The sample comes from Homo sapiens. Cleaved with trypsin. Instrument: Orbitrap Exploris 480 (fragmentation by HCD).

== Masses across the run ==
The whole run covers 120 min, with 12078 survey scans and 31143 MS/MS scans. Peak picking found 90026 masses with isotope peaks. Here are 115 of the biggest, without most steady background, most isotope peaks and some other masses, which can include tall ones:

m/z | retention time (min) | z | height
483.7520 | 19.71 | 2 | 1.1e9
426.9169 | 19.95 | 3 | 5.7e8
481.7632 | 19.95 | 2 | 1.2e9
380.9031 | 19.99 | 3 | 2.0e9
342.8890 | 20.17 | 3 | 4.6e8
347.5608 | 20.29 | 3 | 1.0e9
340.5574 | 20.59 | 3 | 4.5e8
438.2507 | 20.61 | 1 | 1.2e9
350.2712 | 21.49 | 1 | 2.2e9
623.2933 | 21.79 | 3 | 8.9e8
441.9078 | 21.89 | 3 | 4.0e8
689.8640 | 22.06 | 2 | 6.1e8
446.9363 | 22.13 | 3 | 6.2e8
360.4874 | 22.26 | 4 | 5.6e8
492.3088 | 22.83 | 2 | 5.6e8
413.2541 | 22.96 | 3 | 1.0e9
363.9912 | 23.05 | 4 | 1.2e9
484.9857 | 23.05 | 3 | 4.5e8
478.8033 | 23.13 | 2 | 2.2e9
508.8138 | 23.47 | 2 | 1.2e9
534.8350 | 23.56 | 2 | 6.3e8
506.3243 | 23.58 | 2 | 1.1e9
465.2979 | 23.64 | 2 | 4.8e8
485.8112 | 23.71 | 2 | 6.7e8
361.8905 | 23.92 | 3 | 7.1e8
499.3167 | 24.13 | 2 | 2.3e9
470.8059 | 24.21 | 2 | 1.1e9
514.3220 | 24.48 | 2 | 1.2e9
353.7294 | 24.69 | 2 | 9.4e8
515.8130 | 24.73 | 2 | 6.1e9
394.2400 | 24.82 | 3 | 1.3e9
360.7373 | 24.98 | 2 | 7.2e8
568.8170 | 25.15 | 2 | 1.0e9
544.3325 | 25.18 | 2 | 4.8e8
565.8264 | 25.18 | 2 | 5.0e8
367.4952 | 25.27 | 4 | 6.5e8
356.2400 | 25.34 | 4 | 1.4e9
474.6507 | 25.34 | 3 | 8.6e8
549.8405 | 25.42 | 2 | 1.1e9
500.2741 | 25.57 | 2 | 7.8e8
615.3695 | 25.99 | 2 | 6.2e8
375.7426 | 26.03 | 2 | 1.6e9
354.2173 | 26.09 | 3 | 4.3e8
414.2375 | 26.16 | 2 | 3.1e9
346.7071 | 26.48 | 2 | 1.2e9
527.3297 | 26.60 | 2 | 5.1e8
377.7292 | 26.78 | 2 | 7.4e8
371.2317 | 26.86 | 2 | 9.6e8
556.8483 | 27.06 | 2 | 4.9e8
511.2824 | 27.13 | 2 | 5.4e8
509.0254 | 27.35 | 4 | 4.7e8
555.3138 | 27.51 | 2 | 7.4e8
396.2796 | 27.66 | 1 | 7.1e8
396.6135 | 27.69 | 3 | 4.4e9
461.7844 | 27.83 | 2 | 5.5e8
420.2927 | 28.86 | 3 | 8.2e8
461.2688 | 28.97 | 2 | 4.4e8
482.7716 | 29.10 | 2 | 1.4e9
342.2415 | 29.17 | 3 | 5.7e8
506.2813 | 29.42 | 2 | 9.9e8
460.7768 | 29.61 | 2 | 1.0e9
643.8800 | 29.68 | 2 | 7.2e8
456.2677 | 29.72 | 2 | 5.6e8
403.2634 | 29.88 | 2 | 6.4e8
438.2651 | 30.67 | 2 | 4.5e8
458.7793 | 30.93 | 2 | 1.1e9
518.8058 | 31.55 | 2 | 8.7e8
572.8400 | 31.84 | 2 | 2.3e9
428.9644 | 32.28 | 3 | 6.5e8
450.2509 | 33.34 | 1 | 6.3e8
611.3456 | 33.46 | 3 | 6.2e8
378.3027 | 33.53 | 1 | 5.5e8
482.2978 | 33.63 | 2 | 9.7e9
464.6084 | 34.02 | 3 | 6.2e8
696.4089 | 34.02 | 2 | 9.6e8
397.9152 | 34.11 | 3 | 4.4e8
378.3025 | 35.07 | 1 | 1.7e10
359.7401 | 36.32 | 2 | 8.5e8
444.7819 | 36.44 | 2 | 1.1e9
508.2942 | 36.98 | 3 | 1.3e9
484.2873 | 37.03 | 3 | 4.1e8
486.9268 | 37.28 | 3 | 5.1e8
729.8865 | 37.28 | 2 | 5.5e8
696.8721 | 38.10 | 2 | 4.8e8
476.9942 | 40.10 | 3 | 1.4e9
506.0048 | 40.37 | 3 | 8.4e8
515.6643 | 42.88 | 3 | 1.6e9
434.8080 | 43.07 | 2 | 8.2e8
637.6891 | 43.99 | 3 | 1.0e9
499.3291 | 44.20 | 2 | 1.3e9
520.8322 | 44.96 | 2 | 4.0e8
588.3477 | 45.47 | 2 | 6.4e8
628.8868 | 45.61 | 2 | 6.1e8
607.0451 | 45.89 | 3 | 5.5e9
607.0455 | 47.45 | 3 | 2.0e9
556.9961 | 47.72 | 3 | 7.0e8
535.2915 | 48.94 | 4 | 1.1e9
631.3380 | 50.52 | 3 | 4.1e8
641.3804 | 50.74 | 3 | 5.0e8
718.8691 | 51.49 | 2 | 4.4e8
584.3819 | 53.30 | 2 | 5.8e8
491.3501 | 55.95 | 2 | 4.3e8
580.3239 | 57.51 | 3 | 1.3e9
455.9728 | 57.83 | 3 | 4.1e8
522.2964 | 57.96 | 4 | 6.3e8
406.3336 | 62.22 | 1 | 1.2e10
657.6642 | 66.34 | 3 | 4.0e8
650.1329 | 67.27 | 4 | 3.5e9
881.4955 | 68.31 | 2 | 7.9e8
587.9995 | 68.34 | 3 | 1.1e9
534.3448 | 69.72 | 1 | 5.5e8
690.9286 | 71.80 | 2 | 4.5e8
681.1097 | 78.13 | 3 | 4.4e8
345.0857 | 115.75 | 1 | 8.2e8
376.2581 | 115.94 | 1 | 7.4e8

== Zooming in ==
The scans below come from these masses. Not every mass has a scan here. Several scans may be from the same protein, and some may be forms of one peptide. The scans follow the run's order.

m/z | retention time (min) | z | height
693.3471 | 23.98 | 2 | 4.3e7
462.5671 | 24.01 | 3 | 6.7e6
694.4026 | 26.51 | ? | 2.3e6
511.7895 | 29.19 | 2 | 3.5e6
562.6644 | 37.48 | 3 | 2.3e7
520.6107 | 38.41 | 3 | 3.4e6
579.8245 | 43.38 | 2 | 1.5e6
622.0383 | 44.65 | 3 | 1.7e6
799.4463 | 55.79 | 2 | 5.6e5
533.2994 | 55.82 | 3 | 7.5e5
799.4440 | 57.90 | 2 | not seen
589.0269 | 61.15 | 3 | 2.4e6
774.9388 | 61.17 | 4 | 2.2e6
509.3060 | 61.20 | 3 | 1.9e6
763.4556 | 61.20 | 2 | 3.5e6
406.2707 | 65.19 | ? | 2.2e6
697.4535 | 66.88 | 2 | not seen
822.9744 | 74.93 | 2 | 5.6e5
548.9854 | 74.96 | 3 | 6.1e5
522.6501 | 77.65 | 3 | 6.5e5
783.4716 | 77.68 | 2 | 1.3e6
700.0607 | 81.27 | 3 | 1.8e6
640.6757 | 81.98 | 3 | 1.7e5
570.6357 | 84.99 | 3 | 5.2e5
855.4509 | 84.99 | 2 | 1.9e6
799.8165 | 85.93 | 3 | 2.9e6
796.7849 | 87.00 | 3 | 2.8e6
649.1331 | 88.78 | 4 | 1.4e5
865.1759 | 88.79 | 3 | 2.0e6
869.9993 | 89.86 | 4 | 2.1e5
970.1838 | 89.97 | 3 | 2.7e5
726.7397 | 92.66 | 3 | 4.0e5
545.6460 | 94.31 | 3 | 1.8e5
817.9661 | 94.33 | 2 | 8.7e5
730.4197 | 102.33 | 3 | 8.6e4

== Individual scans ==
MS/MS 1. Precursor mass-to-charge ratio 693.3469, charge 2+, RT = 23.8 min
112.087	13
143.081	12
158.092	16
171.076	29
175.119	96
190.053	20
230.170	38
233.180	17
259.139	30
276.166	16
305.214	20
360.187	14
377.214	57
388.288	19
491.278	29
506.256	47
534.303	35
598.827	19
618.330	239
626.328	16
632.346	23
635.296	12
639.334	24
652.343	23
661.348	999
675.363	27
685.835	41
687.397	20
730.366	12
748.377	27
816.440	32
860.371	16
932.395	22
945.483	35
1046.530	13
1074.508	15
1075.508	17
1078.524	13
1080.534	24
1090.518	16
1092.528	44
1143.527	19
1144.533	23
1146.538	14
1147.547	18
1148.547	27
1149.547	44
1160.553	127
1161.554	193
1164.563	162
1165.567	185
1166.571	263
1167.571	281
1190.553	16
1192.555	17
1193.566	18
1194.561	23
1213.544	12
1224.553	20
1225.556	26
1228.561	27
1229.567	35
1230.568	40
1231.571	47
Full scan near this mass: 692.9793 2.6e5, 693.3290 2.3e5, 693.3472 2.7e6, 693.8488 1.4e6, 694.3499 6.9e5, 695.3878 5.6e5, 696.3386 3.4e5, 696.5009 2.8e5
Top candidate: [Acetyl]-M[Oxidation]EK[TMTpro]EETTR 0.90
Source protein: Neuroblast differentiation-associated protein AHNAK (AHNAK, Q09666)
Identified fragments: 112.087 -> immonium R-NH3 | 158.092 -> y1-NH3 | 175.119 -> y1 | 190.053 -> b1 | 259.139 -> y2-NH3 | 276.166 -> y2 | 305.214 -> cleaved tag | 360.187 -> y3-NH3 | 377.214 -> y3 | 506.256 -> y4 | 534.303 -> y6^2+ | 598.827 -> y7^2+ | 635.296 -> y5 | 661.348 -> prec-CH4SO^2+ | 687.397 -> b3-CH4SO | 816.440 -> b4-CH4SO | 945.483 -> b5-CH4SO | 1046.530 -> b6-CH4SO | 1092.528 -> b6-H2O | 1193.566 -> b7-H2O | 1194.561 -> b7-H2O iso1

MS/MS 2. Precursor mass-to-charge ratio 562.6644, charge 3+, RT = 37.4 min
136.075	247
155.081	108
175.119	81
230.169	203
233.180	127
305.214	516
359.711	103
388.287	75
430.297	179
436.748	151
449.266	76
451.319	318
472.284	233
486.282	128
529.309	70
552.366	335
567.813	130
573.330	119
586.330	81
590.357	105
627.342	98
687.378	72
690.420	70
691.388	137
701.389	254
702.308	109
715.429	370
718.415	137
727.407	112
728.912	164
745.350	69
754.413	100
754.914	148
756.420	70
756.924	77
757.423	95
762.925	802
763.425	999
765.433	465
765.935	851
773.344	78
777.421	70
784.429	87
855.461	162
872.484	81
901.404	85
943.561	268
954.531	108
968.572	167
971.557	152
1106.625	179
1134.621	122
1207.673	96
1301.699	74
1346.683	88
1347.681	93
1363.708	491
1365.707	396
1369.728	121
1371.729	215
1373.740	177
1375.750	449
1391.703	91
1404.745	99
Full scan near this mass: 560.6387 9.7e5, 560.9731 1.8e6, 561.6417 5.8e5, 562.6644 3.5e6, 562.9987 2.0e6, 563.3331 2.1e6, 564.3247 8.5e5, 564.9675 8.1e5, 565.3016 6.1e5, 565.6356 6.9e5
Top candidate: [TMTpro]-REQPGVYTK[TMTpro] 0.99
Source protein: Plasma kallikrein (KLKB1, P03952)
Identified fragments: 136.075 -> immonium Y | 305.214 -> cleaved tag | 359.711 -> b3^2+ | 436.748 -> b5^2+ | 451.319 -> y1 | 486.282 -> b6^2+ | 552.366 -> y2 | 567.813 -> b7^2+ | 573.330 -> b2-NH3 | 590.357 -> b2 | 690.420 -> a3 | 701.389 -> b3-NH3 | 715.429 -> y3 | 718.415 -> b3 | 855.461 -> b5-NH3 | 872.484 -> b5 | 943.561 -> a6 | 954.531 -> b6-NH3 | 968.572 -> y6 | 971.557 -> b6 | 1106.625 -> a7 | 1134.621 -> b7

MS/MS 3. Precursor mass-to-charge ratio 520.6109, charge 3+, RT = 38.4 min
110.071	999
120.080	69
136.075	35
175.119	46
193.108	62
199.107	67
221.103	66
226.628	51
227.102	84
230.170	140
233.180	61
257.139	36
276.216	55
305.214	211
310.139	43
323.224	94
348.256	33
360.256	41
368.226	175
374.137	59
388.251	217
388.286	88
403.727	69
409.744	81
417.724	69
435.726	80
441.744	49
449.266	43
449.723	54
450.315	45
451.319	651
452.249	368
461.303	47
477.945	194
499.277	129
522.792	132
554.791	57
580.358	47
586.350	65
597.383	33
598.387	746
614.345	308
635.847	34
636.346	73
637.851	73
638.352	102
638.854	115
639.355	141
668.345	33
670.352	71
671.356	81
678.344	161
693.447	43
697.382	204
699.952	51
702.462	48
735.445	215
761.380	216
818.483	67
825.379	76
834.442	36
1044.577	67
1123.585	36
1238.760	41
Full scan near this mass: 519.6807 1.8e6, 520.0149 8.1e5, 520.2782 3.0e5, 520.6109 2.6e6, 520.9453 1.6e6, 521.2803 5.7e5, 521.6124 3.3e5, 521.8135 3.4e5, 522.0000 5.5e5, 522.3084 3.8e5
Top candidate: [TMTpro]-M[Oxidation]PEM[Oxidation]HFK[TMTpro] 0.99
Source protein: Neuroblast differentiation-associated protein AHNAK (AHNAK, Q09666)
Identified fragments: 110.071 -> immonium H | 120.080 -> immonium F | 199.107 -> int PE-CO | 227.102 -> int PE | 305.214 -> cleaved tag | 368.226 -> y3^2+ | 374.137 -> int PEM[Oxidation] | 409.744 -> y4-CH4SO^2+ | 441.744 -> y4^2+ | 451.319 -> y1 | 452.249 -> b1 | 499.277 -> prec-CH4SO^3+ | 522.792 -> y6-CH4SO^2+ | 554.791 -> y6^2+ | 598.387 -> y2 | 614.345 -> b3-CH4SO | 678.344 -> b3 | 735.445 -> y3 | 761.380 -> b4-CH4SO | 818.483 -> y4-CH4SO | 825.379 -> b4 | 1044.577 -> y6-CH4SO

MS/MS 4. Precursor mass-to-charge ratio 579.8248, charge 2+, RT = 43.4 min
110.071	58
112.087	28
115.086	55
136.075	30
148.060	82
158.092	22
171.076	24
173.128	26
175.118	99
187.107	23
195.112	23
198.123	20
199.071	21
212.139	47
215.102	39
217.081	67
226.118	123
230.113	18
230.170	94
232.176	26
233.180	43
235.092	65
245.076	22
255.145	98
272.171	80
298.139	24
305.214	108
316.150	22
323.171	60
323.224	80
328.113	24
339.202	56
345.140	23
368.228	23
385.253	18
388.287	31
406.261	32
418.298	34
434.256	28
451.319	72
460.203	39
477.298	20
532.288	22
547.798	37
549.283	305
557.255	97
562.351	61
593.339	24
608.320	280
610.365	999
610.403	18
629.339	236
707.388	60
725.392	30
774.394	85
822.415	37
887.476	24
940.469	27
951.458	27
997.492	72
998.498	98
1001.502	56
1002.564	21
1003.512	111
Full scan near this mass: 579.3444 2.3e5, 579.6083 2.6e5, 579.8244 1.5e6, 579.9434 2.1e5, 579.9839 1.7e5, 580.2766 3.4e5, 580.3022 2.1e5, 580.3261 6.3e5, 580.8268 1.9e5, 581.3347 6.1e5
Top candidate: [TMTpro]-EDPQLPR 0.95
Source protein: Stromal membrane-associated protein 2 (SMAP2, Q8WU79)
Identified fragments: 112.087 -> immonium R-NH3 | 158.092 -> y1-NH3 | 175.118 -> y1 | 198.123 -> int PQ-CO | 226.118 -> int PQ | 255.145 -> y2-NH3 | 272.171 -> y2 | 305.214 -> cleaved tag | 339.202 -> int PQL | 368.228 -> y3-NH3 | 385.253 -> y3 | 406.261 -> a1 | 434.256 -> b1 | 549.283 -> b2 | 593.339 -> y5-NH3 | 610.365 -> y5 | 707.388 -> y6-H2O | 725.392 -> y6 | 774.394 -> b4 | 887.476 -> b5

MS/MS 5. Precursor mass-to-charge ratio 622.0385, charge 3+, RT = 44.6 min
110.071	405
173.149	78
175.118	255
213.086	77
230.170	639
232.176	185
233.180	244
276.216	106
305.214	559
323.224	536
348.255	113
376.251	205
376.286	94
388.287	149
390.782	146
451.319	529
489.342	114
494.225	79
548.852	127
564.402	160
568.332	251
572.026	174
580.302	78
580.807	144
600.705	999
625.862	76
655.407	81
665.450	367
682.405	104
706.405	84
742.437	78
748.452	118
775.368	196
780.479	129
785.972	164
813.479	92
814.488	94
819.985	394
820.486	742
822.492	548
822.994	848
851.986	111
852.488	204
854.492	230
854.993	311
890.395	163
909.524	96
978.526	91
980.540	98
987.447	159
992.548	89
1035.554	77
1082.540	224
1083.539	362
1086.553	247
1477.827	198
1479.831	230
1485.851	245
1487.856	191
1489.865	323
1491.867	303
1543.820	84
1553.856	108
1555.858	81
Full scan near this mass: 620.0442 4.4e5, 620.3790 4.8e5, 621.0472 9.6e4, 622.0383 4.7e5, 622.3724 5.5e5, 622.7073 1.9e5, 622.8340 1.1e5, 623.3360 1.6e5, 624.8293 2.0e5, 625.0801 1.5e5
Top candidate: [TMTpro]-AK[TMTpro]M[Oxidation]EDTLK[TMTpro] 0.90
Source protein: Glycine--tRNA ligase (GARS1, P41250)
Identified fragments: 305.214 -> cleaved tag | 348.255 -> a1 | 376.251 -> b1 | 451.319 -> y1 | 564.402 -> y2 | 600.705 -> prec-CH4SO^3+ | 665.450 -> y3 | 780.479 -> y4 | 909.524 -> y5

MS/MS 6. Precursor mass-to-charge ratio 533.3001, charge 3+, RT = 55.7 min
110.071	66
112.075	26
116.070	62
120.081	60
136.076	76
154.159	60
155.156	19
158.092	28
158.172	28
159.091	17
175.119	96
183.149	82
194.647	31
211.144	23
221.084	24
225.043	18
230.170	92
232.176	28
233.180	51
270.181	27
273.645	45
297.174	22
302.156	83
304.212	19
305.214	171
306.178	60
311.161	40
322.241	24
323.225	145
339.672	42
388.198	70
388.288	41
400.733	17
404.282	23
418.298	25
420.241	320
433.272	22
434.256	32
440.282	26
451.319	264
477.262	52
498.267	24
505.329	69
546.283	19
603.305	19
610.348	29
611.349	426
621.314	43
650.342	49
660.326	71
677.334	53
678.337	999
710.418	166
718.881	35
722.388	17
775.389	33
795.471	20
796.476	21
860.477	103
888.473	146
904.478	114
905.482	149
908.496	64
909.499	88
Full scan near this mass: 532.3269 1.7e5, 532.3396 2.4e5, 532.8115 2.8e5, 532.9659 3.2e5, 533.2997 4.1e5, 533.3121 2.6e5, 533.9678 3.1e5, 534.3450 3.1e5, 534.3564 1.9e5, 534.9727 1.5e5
Top candidate: [TMTpro]-GDSGGPLVC[Carbamidomethyl]K[TMTpro] 0.98
Source protein: Plasma kallikrein (KLKB1, P03952) (or a close relative)
Identified fragments: 183.149 -> int PL-CO | 211.144 -> int PL | 305.214 -> cleaved tag | 306.178 -> y2^2+ | 451.319 -> y1 | 477.262 -> b2 | 546.283 -> b3-H2O | 603.305 -> b4-H2O | 611.349 -> y2 | 621.314 -> b4 | 650.342 -> a5 | 660.326 -> b5-H2O | 678.337 -> b5 | 710.418 -> y3 | 775.389 -> b6 | 860.477 -> a7 | 888.473 -> b7

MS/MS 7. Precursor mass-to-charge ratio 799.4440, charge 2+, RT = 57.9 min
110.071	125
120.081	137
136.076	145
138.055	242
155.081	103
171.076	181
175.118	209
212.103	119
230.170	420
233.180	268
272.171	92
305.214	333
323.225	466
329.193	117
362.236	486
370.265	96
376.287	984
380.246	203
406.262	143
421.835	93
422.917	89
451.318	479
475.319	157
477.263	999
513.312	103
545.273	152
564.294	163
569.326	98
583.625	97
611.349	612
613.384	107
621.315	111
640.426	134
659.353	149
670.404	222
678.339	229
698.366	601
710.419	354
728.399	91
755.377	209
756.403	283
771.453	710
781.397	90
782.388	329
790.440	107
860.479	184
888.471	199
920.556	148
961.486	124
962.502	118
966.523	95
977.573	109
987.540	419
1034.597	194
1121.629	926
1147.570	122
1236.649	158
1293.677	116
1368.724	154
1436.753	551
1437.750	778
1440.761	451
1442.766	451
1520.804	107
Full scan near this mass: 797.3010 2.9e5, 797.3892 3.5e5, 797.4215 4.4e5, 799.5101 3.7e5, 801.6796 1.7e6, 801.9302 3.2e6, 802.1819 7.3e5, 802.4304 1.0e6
The same neutral mass as scan 6, in a different charge state, but 2 min later. The peaks in common include that scan's b2, b4, b5, b7, y1, y2 and y3.
Top candidate: [TMTpro]-GDSGGPLVC[Carbamidomethyl]K[TMTpro] 0.99
Source protein: Plasma kallikrein (KLKB1, P03952) (or a close relative)
Identified fragments: 212.103 -> int GGP | 305.214 -> cleaved tag | 362.236 -> b1 | 451.318 -> y1 | 477.263 -> b2 | 564.294 -> b3 | 611.349 -> y2 | 621.315 -> b4 | 678.339 -> b5 | 710.419 -> y3 | 790.440 -> prec-H2O^2+ | 860.479 -> a7 | 888.471 -> b7 | 920.556 -> y5 | 977.573 -> y6 | 987.540 -> b8 | 1034.597 -> y7 | 1121.629 -> y8 | 1147.570 -> b9 | 1236.649 -> y9

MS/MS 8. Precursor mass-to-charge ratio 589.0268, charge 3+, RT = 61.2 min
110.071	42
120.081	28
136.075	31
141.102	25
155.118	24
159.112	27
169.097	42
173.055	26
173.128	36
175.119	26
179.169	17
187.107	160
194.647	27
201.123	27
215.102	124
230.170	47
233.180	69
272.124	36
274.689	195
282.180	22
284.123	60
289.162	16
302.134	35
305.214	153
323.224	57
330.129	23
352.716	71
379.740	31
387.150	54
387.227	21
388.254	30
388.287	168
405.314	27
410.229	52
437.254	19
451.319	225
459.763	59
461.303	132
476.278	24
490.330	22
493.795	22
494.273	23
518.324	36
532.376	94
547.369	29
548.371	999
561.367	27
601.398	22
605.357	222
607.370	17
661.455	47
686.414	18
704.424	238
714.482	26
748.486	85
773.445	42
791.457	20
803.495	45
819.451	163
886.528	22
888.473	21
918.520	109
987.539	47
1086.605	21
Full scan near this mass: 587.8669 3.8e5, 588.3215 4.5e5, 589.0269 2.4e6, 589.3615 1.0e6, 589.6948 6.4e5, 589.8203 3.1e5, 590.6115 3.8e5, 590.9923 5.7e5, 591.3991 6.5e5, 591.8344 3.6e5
Top candidate: VK[TMTpro]GDVDVSLPK[TMTpro] 0.99
Source protein: Neuroblast differentiation-associated protein AHNAK (AHNAK, Q09666)
Identified fragments: 159.112 -> int VS-CO | 169.097 -> int VS-H2O | 173.055 -> int GD | 173.128 -> int SL-CO | 187.107 -> int VS | 201.123 -> int SL | 215.102 -> int DV | 272.124 -> int GDV | 274.689 -> y2^2+ | 284.123 -> int DVS-H2O | 302.134 -> int DVS | 305.214 -> cleaved tag | 330.129 -> int DVD | 352.716 -> b4^2+ | 387.150 -> int GDVD | 451.319 -> y1 | 459.763 -> b6^2+ | 490.330 -> int K[TMTpro]G | 532.376 -> b2 | 548.371 -> y2 | 605.357 -> int K[TMTpro]GD | 661.455 -> y3 | 686.414 -> b4-H2O | 704.424 -> b4 | 748.486 -> y4 | 803.495 -> b5 | 918.520 -> b6 | 1086.605 -> b8-H2O

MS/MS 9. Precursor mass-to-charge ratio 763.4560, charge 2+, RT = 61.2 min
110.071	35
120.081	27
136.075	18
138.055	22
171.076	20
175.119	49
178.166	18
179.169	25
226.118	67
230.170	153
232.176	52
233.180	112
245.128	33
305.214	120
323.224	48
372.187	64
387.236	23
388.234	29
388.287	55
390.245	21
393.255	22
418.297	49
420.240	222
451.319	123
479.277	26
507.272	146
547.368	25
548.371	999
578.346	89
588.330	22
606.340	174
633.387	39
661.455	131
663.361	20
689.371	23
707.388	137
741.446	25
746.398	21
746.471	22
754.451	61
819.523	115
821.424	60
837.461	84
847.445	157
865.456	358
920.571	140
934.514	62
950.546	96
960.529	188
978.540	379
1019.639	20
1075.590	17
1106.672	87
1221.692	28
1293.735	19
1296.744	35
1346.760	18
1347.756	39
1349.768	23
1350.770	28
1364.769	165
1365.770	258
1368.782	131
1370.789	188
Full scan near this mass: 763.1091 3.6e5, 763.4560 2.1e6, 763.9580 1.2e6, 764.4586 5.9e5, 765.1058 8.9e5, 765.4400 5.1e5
Top candidate: [TMTpro]-DSVTGTLPK[TMTpro] 0.99
Source protein: Plasma kallikrein (KLKB1, P03952)
Identified fragments: 305.214 -> cleaved tag | 420.240 -> b1 | 451.319 -> y1 | 479.277 -> a2 | 507.272 -> b2 | 548.371 -> y2 | 578.346 -> a3 | 588.330 -> b3-H2O | 606.340 -> b3 | 661.455 -> y3 | 689.371 -> b4-H2O | 707.388 -> b4 | 746.398 -> b5-H2O | 754.451 -> prec-H2O^2+ | 819.523 -> y5 | 837.461 -> a6 | 847.445 -> b6-H2O | 865.456 -> b6 | 920.571 -> y6 | 950.546 -> a7 | 960.529 -> b7-H2O | 978.540 -> b7 | 1019.639 -> y7 | 1075.590 -> b8 | 1106.672 -> y8

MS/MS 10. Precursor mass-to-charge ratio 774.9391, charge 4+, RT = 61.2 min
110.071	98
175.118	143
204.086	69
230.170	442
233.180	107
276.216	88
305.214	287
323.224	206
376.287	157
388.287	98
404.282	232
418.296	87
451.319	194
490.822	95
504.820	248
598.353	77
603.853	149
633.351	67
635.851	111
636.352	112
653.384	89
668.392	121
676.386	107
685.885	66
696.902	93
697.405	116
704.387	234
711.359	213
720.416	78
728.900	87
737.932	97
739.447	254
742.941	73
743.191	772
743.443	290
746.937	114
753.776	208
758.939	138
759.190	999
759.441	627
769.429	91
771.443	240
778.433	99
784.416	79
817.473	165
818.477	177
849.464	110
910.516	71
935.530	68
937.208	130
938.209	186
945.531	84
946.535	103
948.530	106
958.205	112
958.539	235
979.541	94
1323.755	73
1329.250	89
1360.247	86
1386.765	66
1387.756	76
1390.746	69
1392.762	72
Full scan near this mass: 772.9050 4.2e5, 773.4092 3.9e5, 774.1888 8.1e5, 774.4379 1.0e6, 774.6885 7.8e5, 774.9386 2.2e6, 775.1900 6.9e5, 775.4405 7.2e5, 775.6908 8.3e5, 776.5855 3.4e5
Top candidate: [TMTpro]-VK[TMTpro]GDM[Oxidation]DVSVPK[TMTpro]VEGEM[Oxidation]K[TMTpro] 0.99
Source protein: Neuroblast differentiation-associated protein AHNAK (AHNAK, Q09666)
Identified fragments: 305.214 -> cleaved tag | 376.287 -> a1 | 404.282 -> b1 | 451.319 -> y1 | 504.820 -> b4^2+ | 598.353 -> y2 | 635.851 -> b6^2+ | 636.352 -> b6^2+ iso1 | 720.416 -> y4-CH4SO | 728.900 -> b8^2+ | 739.447 -> y8-CH4SO^2+ | 758.939 -> prec-CH4SO^4+ | 769.429 -> b9-H2O^2+ | 771.443 -> y8^2+ | 778.433 -> b9^2+ | 784.416 -> y4 | 849.464 -> y5-CH4SO | 948.530 -> y6-CH4SO

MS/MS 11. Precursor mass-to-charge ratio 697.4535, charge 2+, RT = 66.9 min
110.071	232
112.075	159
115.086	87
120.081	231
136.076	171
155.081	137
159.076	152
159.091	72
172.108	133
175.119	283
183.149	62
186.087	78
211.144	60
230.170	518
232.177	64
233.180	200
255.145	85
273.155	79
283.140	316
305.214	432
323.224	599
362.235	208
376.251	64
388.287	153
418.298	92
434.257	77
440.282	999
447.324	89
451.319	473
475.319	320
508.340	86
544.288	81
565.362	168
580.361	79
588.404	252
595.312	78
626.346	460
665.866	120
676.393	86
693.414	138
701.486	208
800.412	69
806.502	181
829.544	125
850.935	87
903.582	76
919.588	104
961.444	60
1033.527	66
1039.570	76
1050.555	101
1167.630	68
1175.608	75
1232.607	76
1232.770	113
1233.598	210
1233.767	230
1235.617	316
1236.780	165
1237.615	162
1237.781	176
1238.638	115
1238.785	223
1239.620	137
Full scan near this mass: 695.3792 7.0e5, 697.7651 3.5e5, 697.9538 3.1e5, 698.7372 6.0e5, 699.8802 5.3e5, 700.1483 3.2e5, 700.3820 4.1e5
Top candidate: [TMTpro]-GIIIQGGK[TMTpro] 0.99
Source protein: Neuropilin-1 (NRP1, O14786)
Identified fragments: 305.214 -> cleaved tag | 362.235 -> b1 | 447.324 -> a2 | 451.319 -> y1 | 475.319 -> b2 | 508.340 -> y2 | 565.362 -> y3 | 588.404 -> b3 | 676.393 -> y4-NH3 | 693.414 -> y4 | 701.486 -> b4 | 806.502 -> y5 | 829.544 -> b5 | 919.588 -> y6

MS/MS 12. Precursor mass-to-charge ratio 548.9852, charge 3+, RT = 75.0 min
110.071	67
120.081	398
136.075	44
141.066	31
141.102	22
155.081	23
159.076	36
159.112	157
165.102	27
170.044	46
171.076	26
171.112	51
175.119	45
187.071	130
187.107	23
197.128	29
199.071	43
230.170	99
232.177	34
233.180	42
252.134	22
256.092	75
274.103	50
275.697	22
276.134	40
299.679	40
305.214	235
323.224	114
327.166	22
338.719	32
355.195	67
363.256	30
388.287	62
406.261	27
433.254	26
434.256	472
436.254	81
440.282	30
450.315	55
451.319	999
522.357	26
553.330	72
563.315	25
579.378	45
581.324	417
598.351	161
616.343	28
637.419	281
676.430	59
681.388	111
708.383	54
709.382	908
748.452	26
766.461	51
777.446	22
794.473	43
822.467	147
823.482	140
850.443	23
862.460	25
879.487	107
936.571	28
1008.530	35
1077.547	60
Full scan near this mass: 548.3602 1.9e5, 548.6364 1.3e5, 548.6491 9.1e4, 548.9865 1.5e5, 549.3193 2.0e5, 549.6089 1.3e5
Top candidate: [TMTpro]-EFQLGESVK[TMTpro] 0.99
Source protein: Guanine nucleotide-binding protein subunit alpha-13 (GNA13, Q14344) (or a close relative)
Identified fragments: 120.081 -> immonium F | 159.076 -> int GE-CO | 159.112 -> int SV-CO | 171.112 -> int LG | 187.071 -> int GE | 187.107 -> int SV | 256.092 -> int GES-H2O | 274.103 -> int GES | 275.697 -> y2^2+ | 276.134 -> int FQ | 305.214 -> cleaved tag | 406.261 -> a1 | 434.256 -> b1 | 451.319 -> y1 | 553.330 -> a2 | 563.315 -> b2-H2O | 581.324 -> b2 | 637.419 -> y3 | 681.388 -> a3 | 709.382 -> b3 | 748.452 -> y4-H2O | 766.461 -> y4 | 794.473 -> a4 | 822.467 -> b4 | 823.482 -> y5 | 862.460 -> b5-NH3 | 879.487 -> b5 | 936.571 -> y6 | 1008.530 -> b6 | 1077.547 -> b7-H2O

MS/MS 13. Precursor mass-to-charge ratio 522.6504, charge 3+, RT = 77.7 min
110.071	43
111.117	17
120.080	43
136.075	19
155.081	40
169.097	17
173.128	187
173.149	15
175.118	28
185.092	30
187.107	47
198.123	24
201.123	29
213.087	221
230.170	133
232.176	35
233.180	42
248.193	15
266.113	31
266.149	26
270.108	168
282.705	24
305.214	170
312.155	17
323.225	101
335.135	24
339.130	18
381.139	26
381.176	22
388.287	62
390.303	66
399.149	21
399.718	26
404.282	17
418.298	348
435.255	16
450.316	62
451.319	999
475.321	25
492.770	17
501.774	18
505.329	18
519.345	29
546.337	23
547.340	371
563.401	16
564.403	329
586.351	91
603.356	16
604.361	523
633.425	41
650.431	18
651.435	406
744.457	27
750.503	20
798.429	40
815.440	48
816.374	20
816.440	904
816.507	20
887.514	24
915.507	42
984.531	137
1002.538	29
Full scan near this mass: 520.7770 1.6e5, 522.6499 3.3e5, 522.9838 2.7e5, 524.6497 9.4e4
Top candidate: [TMTpro]-LEGPDVSLK[TMTpro] 0.99
Source protein: Neuroblast differentiation-associated protein AHNAK (AHNAK, Q09666)
Identified fragments: 155.081 -> int GP | 169.097 -> int VS-H2O | 173.128 -> int SL-CO | 185.092 -> int PD-CO | 187.107 -> int VS | 201.123 -> int SL | 213.087 -> int PD | 270.108 -> int GPD | 282.705 -> y2^2+ | 305.214 -> cleaved tag | 312.155 -> int PDV | 390.303 -> a1 | 399.149 -> int EGPD | 418.298 -> b1 | 451.319 -> y1 | 519.345 -> a2 | 547.340 -> b2 | 564.403 -> y2 | 586.351 -> b3-H2O | 604.361 -> b3 | 633.425 -> y3-H2O | 651.435 -> y3 | 750.503 -> y4 | 798.429 -> b5-H2O | 816.440 -> b5 | 887.514 -> a6 | 915.507 -> b6 | 984.531 -> b7-H2O | 1002.538 -> b7

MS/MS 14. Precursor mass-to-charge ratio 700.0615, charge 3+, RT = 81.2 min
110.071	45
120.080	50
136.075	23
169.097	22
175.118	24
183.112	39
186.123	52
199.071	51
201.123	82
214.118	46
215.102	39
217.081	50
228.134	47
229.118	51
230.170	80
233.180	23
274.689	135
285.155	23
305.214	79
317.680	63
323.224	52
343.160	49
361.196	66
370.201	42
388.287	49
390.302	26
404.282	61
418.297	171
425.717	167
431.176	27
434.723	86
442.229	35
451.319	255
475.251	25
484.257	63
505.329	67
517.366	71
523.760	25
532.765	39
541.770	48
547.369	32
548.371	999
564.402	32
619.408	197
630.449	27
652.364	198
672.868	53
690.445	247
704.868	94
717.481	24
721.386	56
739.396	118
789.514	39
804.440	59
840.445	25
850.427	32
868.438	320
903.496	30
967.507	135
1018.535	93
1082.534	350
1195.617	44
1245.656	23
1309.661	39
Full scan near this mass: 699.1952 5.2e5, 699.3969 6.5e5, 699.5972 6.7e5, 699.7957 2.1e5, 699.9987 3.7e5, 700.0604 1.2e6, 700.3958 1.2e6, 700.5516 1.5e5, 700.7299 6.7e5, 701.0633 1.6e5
Top candidate: [TMTpro]-ISM[Oxidation]SEVDLNVAAPK[TMTpro] 0.99
Source protein: Neuroblast differentiation-associated protein AHNAK (AHNAK, Q09666)
Identified fragments: 169.097 -> int AP | 186.123 -> int NV-CO | 199.071 -> int SE-H2O | 201.123 -> int EV-CO | 214.118 -> int NV | 215.102 -> int VD | 217.081 -> int SE | 228.134 -> int LN | 229.118 -> int EV | 274.689 -> y2^2+ | 285.155 -> int NVA | 305.214 -> cleaved tag | 343.160 -> int DLN | 390.302 -> a1 | 418.297 -> b1 | 431.176 -> int SEVD | 442.229 -> int VDLN | 451.319 -> y1 | 505.329 -> b2 | 548.371 -> y2 | 619.408 -> y3 | 652.364 -> b3 | 690.445 -> y4 | 721.386 -> b4-H2O | 739.396 -> b4 | 789.514 -> y5 | 804.440 -> b5-CH4SO | 840.445 -> a5 | 850.427 -> b5-H2O | 868.438 -> b5 | 967.507 -> b6 | 1018.535 -> b7-CH4SO | 1082.534 -> b7 | 1195.617 -> b8 | 1245.656 -> b9-CH4SO | 1309.661 -> b9

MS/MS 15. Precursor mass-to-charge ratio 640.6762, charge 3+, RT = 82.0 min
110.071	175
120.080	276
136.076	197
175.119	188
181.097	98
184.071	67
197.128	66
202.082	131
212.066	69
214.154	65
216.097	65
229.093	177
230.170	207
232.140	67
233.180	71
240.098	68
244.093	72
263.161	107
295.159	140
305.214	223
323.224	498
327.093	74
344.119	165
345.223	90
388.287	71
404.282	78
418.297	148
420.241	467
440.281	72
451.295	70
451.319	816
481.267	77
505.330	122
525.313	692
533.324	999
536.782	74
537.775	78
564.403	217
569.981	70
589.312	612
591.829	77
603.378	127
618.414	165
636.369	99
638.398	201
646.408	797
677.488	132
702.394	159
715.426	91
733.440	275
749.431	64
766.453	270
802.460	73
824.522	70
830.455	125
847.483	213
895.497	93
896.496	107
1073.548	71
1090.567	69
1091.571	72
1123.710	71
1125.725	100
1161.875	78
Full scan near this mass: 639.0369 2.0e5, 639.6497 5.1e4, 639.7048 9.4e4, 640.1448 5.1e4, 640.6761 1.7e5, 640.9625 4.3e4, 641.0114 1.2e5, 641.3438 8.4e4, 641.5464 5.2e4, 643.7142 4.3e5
Top candidate: [TMTpro]-DLISNNEQLPM[Oxidation]LGR 0.99
Source protein: HLA class II histocompatibility antigen gamma chain (CD74, P04233)
Identified fragments: 175.119 -> y1 | 184.071 -> int SN-H2O | 202.082 -> int SN | 216.097 -> int NE-CO | 229.093 -> int NN | 232.140 -> y2 | 244.093 -> int NE | 263.161 -> y5-CH4SO^2+ | 295.159 -> y5^2+ | 305.214 -> cleaved tag | 345.223 -> y3 | 420.241 -> b1 | 505.330 -> a2 | 525.313 -> y5-CH4SO | 533.324 -> b2 | 589.312 -> y5 | 618.414 -> a3 | 638.398 -> y6-CH4SO | 646.408 -> b3 | 702.394 -> y6 | 715.426 -> b4-H2O | 733.440 -> b4 | 766.453 -> y7-CH4SO | 830.455 -> y7 | 847.483 -> b5 | 895.497 -> y8-CH4SO | 1073.548 -> y9 | 1090.567 -> b7 | 1091.571 -> b7 iso1

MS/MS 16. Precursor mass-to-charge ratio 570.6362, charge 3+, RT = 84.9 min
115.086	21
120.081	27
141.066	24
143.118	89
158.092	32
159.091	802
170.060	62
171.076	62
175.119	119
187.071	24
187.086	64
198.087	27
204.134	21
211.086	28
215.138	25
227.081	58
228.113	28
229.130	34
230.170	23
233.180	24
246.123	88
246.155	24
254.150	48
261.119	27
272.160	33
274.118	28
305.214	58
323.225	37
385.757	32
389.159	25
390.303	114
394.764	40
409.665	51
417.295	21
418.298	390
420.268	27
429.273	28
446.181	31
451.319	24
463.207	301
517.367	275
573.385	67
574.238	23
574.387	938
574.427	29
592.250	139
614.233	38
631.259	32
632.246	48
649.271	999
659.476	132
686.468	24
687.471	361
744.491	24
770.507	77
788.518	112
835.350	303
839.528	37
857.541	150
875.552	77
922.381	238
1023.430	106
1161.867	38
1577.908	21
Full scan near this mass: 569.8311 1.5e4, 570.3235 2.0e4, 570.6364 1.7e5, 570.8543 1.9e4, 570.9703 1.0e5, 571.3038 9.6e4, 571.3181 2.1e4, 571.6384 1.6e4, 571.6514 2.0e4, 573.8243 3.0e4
Top candidate: [TMTpro]-LVGITSWGEGC[Carbamidomethyl]AR 0.99
Source protein: Plasma kallikrein (KLKB1, P03952)
Identified fragments: 158.092 -> y1-NH3 | 159.091 -> immonium W | 175.119 -> y1 | 187.071 -> int GE | 215.138 -> int IT | 229.130 -> y2-NH3 | 246.123 -> int SW-CO | 246.155 -> y2 | 254.150 -> int GIT-H2O | 272.160 -> int GIT | 274.118 -> int SW | 305.214 -> cleaved tag | 389.159 -> y3-NH3 | 390.303 -> a1 | 409.665 -> y7-NH3^2+ | 418.298 -> b1 | 446.181 -> y4-NH3 | 463.207 -> y4 | 517.367 -> b2 | 574.238 -> y5-H2O | 574.387 -> b3 | 592.250 -> y5 | 631.259 -> y6-H2O | 632.246 -> y6-NH3 | 649.271 -> y6 | 659.476 -> a4 | 687.471 -> b4 | 770.507 -> b5-H2O | 788.518 -> b5 | 835.350 -> y7 | 857.541 -> b6-H2O | 875.552 -> b6 | 922.381 -> y8 | 1023.430 -> y9

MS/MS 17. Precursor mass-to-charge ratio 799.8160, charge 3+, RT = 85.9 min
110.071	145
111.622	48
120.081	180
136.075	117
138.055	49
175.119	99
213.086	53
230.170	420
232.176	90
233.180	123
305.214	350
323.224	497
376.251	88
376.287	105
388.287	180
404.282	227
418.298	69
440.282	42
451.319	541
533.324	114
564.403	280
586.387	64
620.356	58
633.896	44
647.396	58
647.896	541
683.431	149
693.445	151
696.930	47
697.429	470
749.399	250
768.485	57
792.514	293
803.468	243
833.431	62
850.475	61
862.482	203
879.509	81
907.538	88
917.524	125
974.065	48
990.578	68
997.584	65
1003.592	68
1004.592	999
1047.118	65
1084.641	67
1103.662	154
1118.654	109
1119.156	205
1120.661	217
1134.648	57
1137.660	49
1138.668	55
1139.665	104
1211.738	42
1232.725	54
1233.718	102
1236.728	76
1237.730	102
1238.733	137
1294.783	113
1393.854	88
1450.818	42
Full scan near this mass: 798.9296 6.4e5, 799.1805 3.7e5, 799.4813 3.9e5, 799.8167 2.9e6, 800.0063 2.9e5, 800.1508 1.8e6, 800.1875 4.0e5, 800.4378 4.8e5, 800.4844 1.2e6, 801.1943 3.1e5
Top candidate: [TMTpro]-VESEIK[TMTpro]VPDVELK[TMTpro] 0.99
Source protein: Neuroblast differentiation-associated protein AHNAK (AHNAK, Q09666)
Identified fragments: 213.086 -> int PD | 305.214 -> cleaved tag | 376.287 -> a1 | 404.282 -> b1 | 451.319 -> y1 | 533.324 -> b2 | 564.403 -> y2 | 620.356 -> b3 | 647.896 -> b6^2+ | 693.445 -> y3 | 697.429 -> b7^2+ | 749.399 -> b4 | 768.485 -> y8^2+ | 792.514 -> y4 | 803.468 -> b9^2+ | 862.482 -> b5 | 907.538 -> y5 | 917.524 -> b11^2+ | 974.065 -> b12^2+ | 997.584 -> y12^2+ | 1004.592 -> y6 | 1103.662 -> y7 | 1294.783 -> b6 | 1393.854 -> b7

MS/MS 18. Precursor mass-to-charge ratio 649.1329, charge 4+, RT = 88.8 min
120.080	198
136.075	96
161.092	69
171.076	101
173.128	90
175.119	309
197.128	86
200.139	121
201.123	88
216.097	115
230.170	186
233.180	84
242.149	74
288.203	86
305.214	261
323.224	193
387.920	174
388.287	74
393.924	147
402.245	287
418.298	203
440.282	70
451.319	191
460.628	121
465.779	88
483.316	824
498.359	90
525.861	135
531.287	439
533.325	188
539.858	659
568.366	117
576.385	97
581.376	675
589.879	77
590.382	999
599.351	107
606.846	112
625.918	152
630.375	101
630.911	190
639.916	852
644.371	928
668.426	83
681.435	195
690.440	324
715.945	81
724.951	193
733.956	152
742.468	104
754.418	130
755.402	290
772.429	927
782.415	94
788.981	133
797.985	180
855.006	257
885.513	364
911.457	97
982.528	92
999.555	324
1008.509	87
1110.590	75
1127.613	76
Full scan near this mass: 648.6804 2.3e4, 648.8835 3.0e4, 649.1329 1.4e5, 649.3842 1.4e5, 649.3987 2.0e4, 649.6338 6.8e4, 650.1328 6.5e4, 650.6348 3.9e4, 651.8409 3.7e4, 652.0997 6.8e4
Top candidate: [TMTpro]-LDK[TMTpro]LTVTSQNLQLENLR 0.99
Source protein: HLA class II histocompatibility antigen gamma chain (CD74, P04233)
Identified fragments: 173.128 -> int TV-CO | 175.119 -> y1 | 201.123 -> int TV | 216.097 -> int SQ | 242.149 -> int LQ | 288.203 -> y2 | 305.214 -> cleaved tag | 402.245 -> y3 | 418.298 -> b1 | 483.316 -> b3^2+ | 531.287 -> y4 | 533.325 -> b2 | 539.858 -> b4^2+ | 581.376 -> b5-H2O^2+ | 590.382 -> b5^2+ | 630.911 -> b6-H2O^2+ | 639.916 -> b6^2+ | 644.371 -> y5 | 681.435 -> b7-H2O^2+ | 690.440 -> b7^2+ | 724.951 -> b8-H2O^2+ | 733.956 -> b8^2+ | 754.418 -> y6-H2O | 755.402 -> y6-NH3 | 772.429 -> y6 | 788.981 -> b9-H2O^2+ | 797.985 -> b9^2+ | 855.006 -> b10^2+ | 885.513 -> y7 | 982.528 -> y8-NH3 | 999.555 -> y8 | 1110.590 -> y9-NH3 | 1127.613 -> y9

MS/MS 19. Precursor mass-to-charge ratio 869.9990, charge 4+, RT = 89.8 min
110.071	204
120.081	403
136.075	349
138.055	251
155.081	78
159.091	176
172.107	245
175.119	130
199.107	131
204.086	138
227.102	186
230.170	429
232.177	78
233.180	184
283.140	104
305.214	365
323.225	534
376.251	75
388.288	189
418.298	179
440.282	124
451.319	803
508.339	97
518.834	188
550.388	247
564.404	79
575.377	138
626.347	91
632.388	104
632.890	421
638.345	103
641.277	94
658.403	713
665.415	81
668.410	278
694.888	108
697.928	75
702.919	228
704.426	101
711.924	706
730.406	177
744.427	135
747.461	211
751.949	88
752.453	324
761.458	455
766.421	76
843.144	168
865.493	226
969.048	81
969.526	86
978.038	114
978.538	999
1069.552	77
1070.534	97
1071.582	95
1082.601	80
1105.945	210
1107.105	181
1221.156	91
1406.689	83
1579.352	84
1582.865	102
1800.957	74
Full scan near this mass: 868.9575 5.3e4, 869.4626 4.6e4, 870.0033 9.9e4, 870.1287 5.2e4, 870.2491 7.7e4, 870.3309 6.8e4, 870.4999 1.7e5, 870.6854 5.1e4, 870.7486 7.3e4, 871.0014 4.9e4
Top candidate: [TMTpro]-LK[TMTpro]GEIDASVPELEGDLRGPQVDVK[TMTpro] 0.99
Source protein: Neuroblast differentiation-associated protein AHNAK (AHNAK, Q09666)
Identified fragments: 155.081 -> int GP | 199.107 -> int PE-CO | 227.102 -> int PE | 283.140 -> int GPQ | 305.214 -> cleaved tag | 418.298 -> b1 | 451.319 -> y1 | 518.834 -> b4^2+ | 550.388 -> y2 | 575.377 -> b5^2+ | 632.890 -> b6^2+ | 641.277 -> int PELEGD | 658.403 -> y9^2+ | 665.415 -> y3 | 668.410 -> b7^2+ | 702.919 -> b8-H2O^2+ | 711.924 -> b8^2+ | 744.427 -> y11^2+ | 747.461 -> y4-NH3 | 752.453 -> b9-H2O^2+ | 761.458 -> b9^2+ | 865.493 -> y13^2+ | 969.526 -> y15-H2O^2+ | 978.538 -> y15^2+ | 1071.582 -> y17^2+ | 1107.105 -> y18^2+ | 1221.156 -> y20^2+

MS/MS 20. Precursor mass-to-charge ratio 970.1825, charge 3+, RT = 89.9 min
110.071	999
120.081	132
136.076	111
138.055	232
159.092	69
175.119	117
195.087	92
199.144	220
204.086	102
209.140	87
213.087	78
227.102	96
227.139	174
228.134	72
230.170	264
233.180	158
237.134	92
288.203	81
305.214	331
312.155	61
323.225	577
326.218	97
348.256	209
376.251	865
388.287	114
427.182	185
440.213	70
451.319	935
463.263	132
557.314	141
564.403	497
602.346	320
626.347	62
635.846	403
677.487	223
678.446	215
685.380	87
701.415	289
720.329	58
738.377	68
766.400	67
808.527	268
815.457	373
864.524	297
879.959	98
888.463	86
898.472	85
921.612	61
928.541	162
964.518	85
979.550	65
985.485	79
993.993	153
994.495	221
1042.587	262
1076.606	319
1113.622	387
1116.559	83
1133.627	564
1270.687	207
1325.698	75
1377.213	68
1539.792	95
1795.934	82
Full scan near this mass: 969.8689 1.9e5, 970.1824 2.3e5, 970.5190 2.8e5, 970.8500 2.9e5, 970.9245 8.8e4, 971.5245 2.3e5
Top candidate: [TMTpro]-APEVNLNAPDVDVHGPDWNLK[TMTpro] 0.99
Source protein: Neuroblast differentiation-associated protein AHNAK (AHNAK, Q09666)
Identified fragments: 110.071 -> immonium H | 159.092 -> immonium W | 195.087 -> int HG | 209.140 -> int VH-CO | 213.087 -> int PD | 227.102 -> int PE | 228.134 -> int NL | 237.134 -> int VH | 305.214 -> cleaved tag | 312.155 -> int PDV | 348.256 -> a1 | 376.251 -> b1 | 427.182 -> int PDVD | 440.213 -> int PEVN | 451.319 -> y1 | 564.403 -> y2 | 602.346 -> b3 | 635.846 -> y8^2+ | 678.446 -> y3 | 685.380 -> y9^2+ | 701.415 -> b4 | 815.457 -> b5 | 864.524 -> y4 | 879.959 -> b14-NH3^2+ | 888.463 -> b14^2+ | 898.472 -> y13^2+ | 928.541 -> b6 | 964.518 -> prec-NH3^3+ | 979.550 -> y5 | 1042.587 -> b7 | 1076.606 -> y6 | 1113.622 -> b8 | 1133.627 -> y7 | 1270.687 -> y8 | 1325.698 -> b10 | 1539.792 -> b12 | 1795.934 -> y13

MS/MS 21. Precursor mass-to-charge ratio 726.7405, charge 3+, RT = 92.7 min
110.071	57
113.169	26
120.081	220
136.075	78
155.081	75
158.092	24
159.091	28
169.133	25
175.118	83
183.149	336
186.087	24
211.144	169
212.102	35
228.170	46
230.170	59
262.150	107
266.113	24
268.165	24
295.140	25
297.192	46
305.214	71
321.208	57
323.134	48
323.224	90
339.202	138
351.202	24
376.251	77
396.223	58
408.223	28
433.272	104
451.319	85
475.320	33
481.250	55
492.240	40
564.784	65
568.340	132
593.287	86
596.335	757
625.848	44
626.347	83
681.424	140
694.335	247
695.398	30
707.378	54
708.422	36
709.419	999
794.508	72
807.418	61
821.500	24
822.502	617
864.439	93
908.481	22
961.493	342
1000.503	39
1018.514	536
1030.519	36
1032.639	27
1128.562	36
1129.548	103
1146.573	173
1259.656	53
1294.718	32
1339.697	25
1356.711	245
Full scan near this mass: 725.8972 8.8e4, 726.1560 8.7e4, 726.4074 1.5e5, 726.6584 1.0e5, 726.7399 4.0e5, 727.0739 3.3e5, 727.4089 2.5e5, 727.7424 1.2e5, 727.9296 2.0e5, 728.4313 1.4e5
Top candidate: [TMTpro]-AGYIIPLQGPGLTTTESR 0.99
Source protein: Lysosomal alpha-glucosidase (GAA, P10253)
Identified fragments: 136.075 -> immonium Y | 155.081 -> int GP | 158.092 -> y1-NH3 | 175.118 -> y1 | 183.149 -> int IP-CO | 186.087 -> int QG | 211.144 -> int IP | 212.102 -> int GPG | 262.150 -> y2 | 268.165 -> int PGL | 305.214 -> cleaved tag | 339.202 -> int PLQ | 376.251 -> b1 | 396.223 -> int PLQG | 433.272 -> b2 | 481.250 -> y9^2+ | 492.240 -> y4 | 564.784 -> y11-H2O^2+ | 568.340 -> a3 | 593.287 -> y5 | 596.335 -> b3 | 681.424 -> a4 | 694.335 -> y6 | 709.419 -> b4 | 794.508 -> a5 | 807.418 -> y7 | 822.502 -> b5 | 864.439 -> y8 | 961.493 -> y9 | 1000.503 -> y10-H2O | 1018.514 -> y10 | 1032.639 -> b7 | 1128.562 -> y11-H2O | 1129.548 -> y11-NH3 | 1146.573 -> y11 | 1259.656 -> y12 | 1356.711 -> y13

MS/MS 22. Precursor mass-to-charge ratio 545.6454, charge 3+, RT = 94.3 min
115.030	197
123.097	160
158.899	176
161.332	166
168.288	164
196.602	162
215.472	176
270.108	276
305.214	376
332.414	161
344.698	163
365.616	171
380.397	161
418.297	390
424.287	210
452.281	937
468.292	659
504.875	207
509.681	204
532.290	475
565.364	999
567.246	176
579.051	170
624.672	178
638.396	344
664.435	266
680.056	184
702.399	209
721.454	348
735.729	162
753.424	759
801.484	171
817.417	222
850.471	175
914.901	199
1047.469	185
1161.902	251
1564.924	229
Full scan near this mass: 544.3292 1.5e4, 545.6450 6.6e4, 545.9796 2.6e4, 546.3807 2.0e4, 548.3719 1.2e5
Top candidate: [TMTpro]-FLVGPDGIPIM[Oxidation]R 0.99
Source protein: Glutathione peroxidase 3 (GPX3, P22352)
Identified fragments: 270.108 -> int GPD | 305.214 -> cleaved tag | 424.287 -> a1 | 452.281 -> b1 | 468.292 -> y4-CH4SO | 532.290 -> y4 | 565.364 -> b2 | 638.396 -> y6-CH4SO | 664.435 -> b3 | 702.399 -> y6 | 721.454 -> b4 | 753.424 -> y7-CH4SO | 817.417 -> y7 | 850.471 -> y8-CH4SO

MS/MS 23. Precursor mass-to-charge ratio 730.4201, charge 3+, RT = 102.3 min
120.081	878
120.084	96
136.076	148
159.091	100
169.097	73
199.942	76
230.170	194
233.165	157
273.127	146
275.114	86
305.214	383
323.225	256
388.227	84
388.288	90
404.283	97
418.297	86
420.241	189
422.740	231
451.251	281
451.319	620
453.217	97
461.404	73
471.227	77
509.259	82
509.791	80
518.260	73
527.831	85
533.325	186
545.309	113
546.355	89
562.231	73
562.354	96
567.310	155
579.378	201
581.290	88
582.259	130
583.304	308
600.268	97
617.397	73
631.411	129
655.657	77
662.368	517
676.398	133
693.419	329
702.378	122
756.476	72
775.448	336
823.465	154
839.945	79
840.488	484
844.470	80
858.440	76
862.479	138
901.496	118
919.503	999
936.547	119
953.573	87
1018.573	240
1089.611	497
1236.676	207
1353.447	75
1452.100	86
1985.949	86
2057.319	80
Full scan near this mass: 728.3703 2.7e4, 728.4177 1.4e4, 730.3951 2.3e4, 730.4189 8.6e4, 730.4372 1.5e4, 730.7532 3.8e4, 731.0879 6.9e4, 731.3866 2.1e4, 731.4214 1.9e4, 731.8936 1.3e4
Top candidate: [TMTpro]-VEEISGVAFIFNQK[TMTpro] 0.99
Source protein: [F-actin]-monooxygenase MICAL2 (MICAL2, O94851) (or a close relative)
Identified fragments: 120.081 -> immonium F | 305.214 -> cleaved tag | 404.283 -> b1 | 451.319 -> y1 | 533.325 -> b2 | 562.354 -> y2-NH3 | 579.378 -> y2 | 662.368 -> b3 | 676.398 -> y3-NH3 | 693.419 -> y3 | 775.448 -> b4 | 823.465 -> y4-NH3 | 840.488 -> y4 | 844.470 -> b5-H2O | 862.479 -> b5 | 901.496 -> b6-H2O | 919.503 -> b6 | 936.547 -> y5-NH3 | 953.573 -> y5 | 1018.573 -> b7 | 1089.611 -> b8 | 1236.676 -> b9

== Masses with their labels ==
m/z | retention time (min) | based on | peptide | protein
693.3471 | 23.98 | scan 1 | [Acetyl]-M[Oxidation]EK[TMTpro]EETTR | AHNAK
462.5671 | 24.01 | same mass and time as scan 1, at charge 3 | [Acetyl]-M[Oxidation]EK[TMTpro]EETTR | AHNAK
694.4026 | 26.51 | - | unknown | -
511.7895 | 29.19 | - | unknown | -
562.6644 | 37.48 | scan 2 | [TMTpro]-REQPGVYTK[TMTpro] | KLKB1
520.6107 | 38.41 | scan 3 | [TMTpro]-M[Oxidation]PEM[Oxidation]HFK[TMTpro] | AHNAK
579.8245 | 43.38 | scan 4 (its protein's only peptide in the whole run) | [TMTpro]-EDPQLPR | SMAP2 (rests on one peptide)
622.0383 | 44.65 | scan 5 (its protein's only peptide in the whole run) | [TMTpro]-AK[TMTpro]M[Oxidation]EDTLK[TMTpro] | GARS1 (rests on one peptide)
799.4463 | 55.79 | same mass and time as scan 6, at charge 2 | [TMTpro]-GDSGGPLVC[Carbamidomethyl]K[TMTpro] | KLKB1 (or a close relative)
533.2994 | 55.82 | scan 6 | [TMTpro]-GDSGGPLVC[Carbamidomethyl]K[TMTpro] | KLKB1 (or a close relative)
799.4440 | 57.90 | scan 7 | [TMTpro]-GDSGGPLVC[Carbamidomethyl]K[TMTpro] | KLKB1 (or a close relative)
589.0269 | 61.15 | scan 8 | VK[TMTpro]GDVDVSLPK[TMTpro] | AHNAK
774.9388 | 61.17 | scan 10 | [TMTpro]-VK[TMTpro]GDM[Oxidation]DVSVPK[TMTpro]VEGEM[Oxidation]K[TMTpro] | AHNAK
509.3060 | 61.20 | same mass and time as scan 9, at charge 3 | [TMTpro]-DSVTGTLPK[TMTpro] | KLKB1
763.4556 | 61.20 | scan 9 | [TMTpro]-DSVTGTLPK[TMTpro] | KLKB1
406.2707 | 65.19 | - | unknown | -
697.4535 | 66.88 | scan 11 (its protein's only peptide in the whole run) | [TMTpro]-GIIIQGGK[TMTpro] | NRP1 (rests on one peptide)
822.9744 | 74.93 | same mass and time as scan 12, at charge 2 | [TMTpro]-EFQLGESVK[TMTpro] | GNA13 (or a close relative)
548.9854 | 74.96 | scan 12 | [TMTpro]-EFQLGESVK[TMTpro] | GNA13 (or a close relative)
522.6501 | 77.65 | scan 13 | [TMTpro]-LEGPDVSLK[TMTpro] | AHNAK
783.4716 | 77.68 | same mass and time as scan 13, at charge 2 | [TMTpro]-LEGPDVSLK[TMTpro] | AHNAK
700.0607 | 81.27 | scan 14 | [TMTpro]-ISM[Oxidation]SEVDLNVAAPK[TMTpro] | AHNAK
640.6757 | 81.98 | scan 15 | [TMTpro]-DLISNNEQLPM[Oxidation]LGR | CD74
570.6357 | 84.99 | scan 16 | [TMTpro]-LVGITSWGEGC[Carbamidomethyl]AR | KLKB1
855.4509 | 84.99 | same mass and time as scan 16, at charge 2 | [TMTpro]-LVGITSWGEGC[Carbamidomethyl]AR | KLKB1
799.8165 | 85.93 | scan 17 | [TMTpro]-VESEIK[TMTpro]VPDVELK[TMTpro] | AHNAK
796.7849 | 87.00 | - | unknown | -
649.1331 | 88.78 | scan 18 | [TMTpro]-LDK[TMTpro]LTVTSQNLQLENLR | CD74
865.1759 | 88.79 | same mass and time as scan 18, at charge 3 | [TMTpro]-LDK[TMTpro]LTVTSQNLQLENLR | CD74
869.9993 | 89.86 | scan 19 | [TMTpro]-LK[TMTpro]GEIDASVPELEGDLRGPQVDVK[TMTpro] | AHNAK
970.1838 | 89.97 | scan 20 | [TMTpro]-APEVNLNAPDVDVHGPDWNLK[TMTpro] | AHNAK
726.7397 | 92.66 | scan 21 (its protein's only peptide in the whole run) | [TMTpro]-AGYIIPLQGPGLTTTESR | GAA (rests on one peptide)
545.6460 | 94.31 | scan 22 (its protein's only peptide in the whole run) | [TMTpro]-FLVGPDGIPIM[Oxidation]R | GPX3 (rests on one peptide)
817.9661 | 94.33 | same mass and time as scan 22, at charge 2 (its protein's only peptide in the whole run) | [TMTpro]-FLVGPDGIPIM[Oxidation]R | GPX3 (rests on one peptide)
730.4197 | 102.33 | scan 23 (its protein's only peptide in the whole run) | [TMTpro]-VEEISGVAFIFNQK[TMTpro] | MICAL2 (or a close relative) (rests on one peptide)

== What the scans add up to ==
- Scans 1, 3, 8, 10, 13, 14, 17, 19 and 20: 9 peptides of Neuroblast differentiation-associated protein AHNAK (AHNAK, Q09666). These scans cover residues 1-8, 569-582, 843-855, 1185-1191, 1667-1683, 1795-1818, 2131-2141, 3453-3473 and 5273-5281 of its 5890 residues.
- Scans 2, 6, 7, 9 and 16: 4 peptides of Plasma kallikrein (KLKB1, P03952). These scans cover residues 81-89, 576-585 and 592-613 of its 638 residues. 1 of the peptides could also come from a close relative.
- Scans 15 and 18: 2 peptides of HLA class II histocompatibility antigen gamma chain (CD74, P04233). These scans cover residues 22-35 and 78-94 of its 296 residues.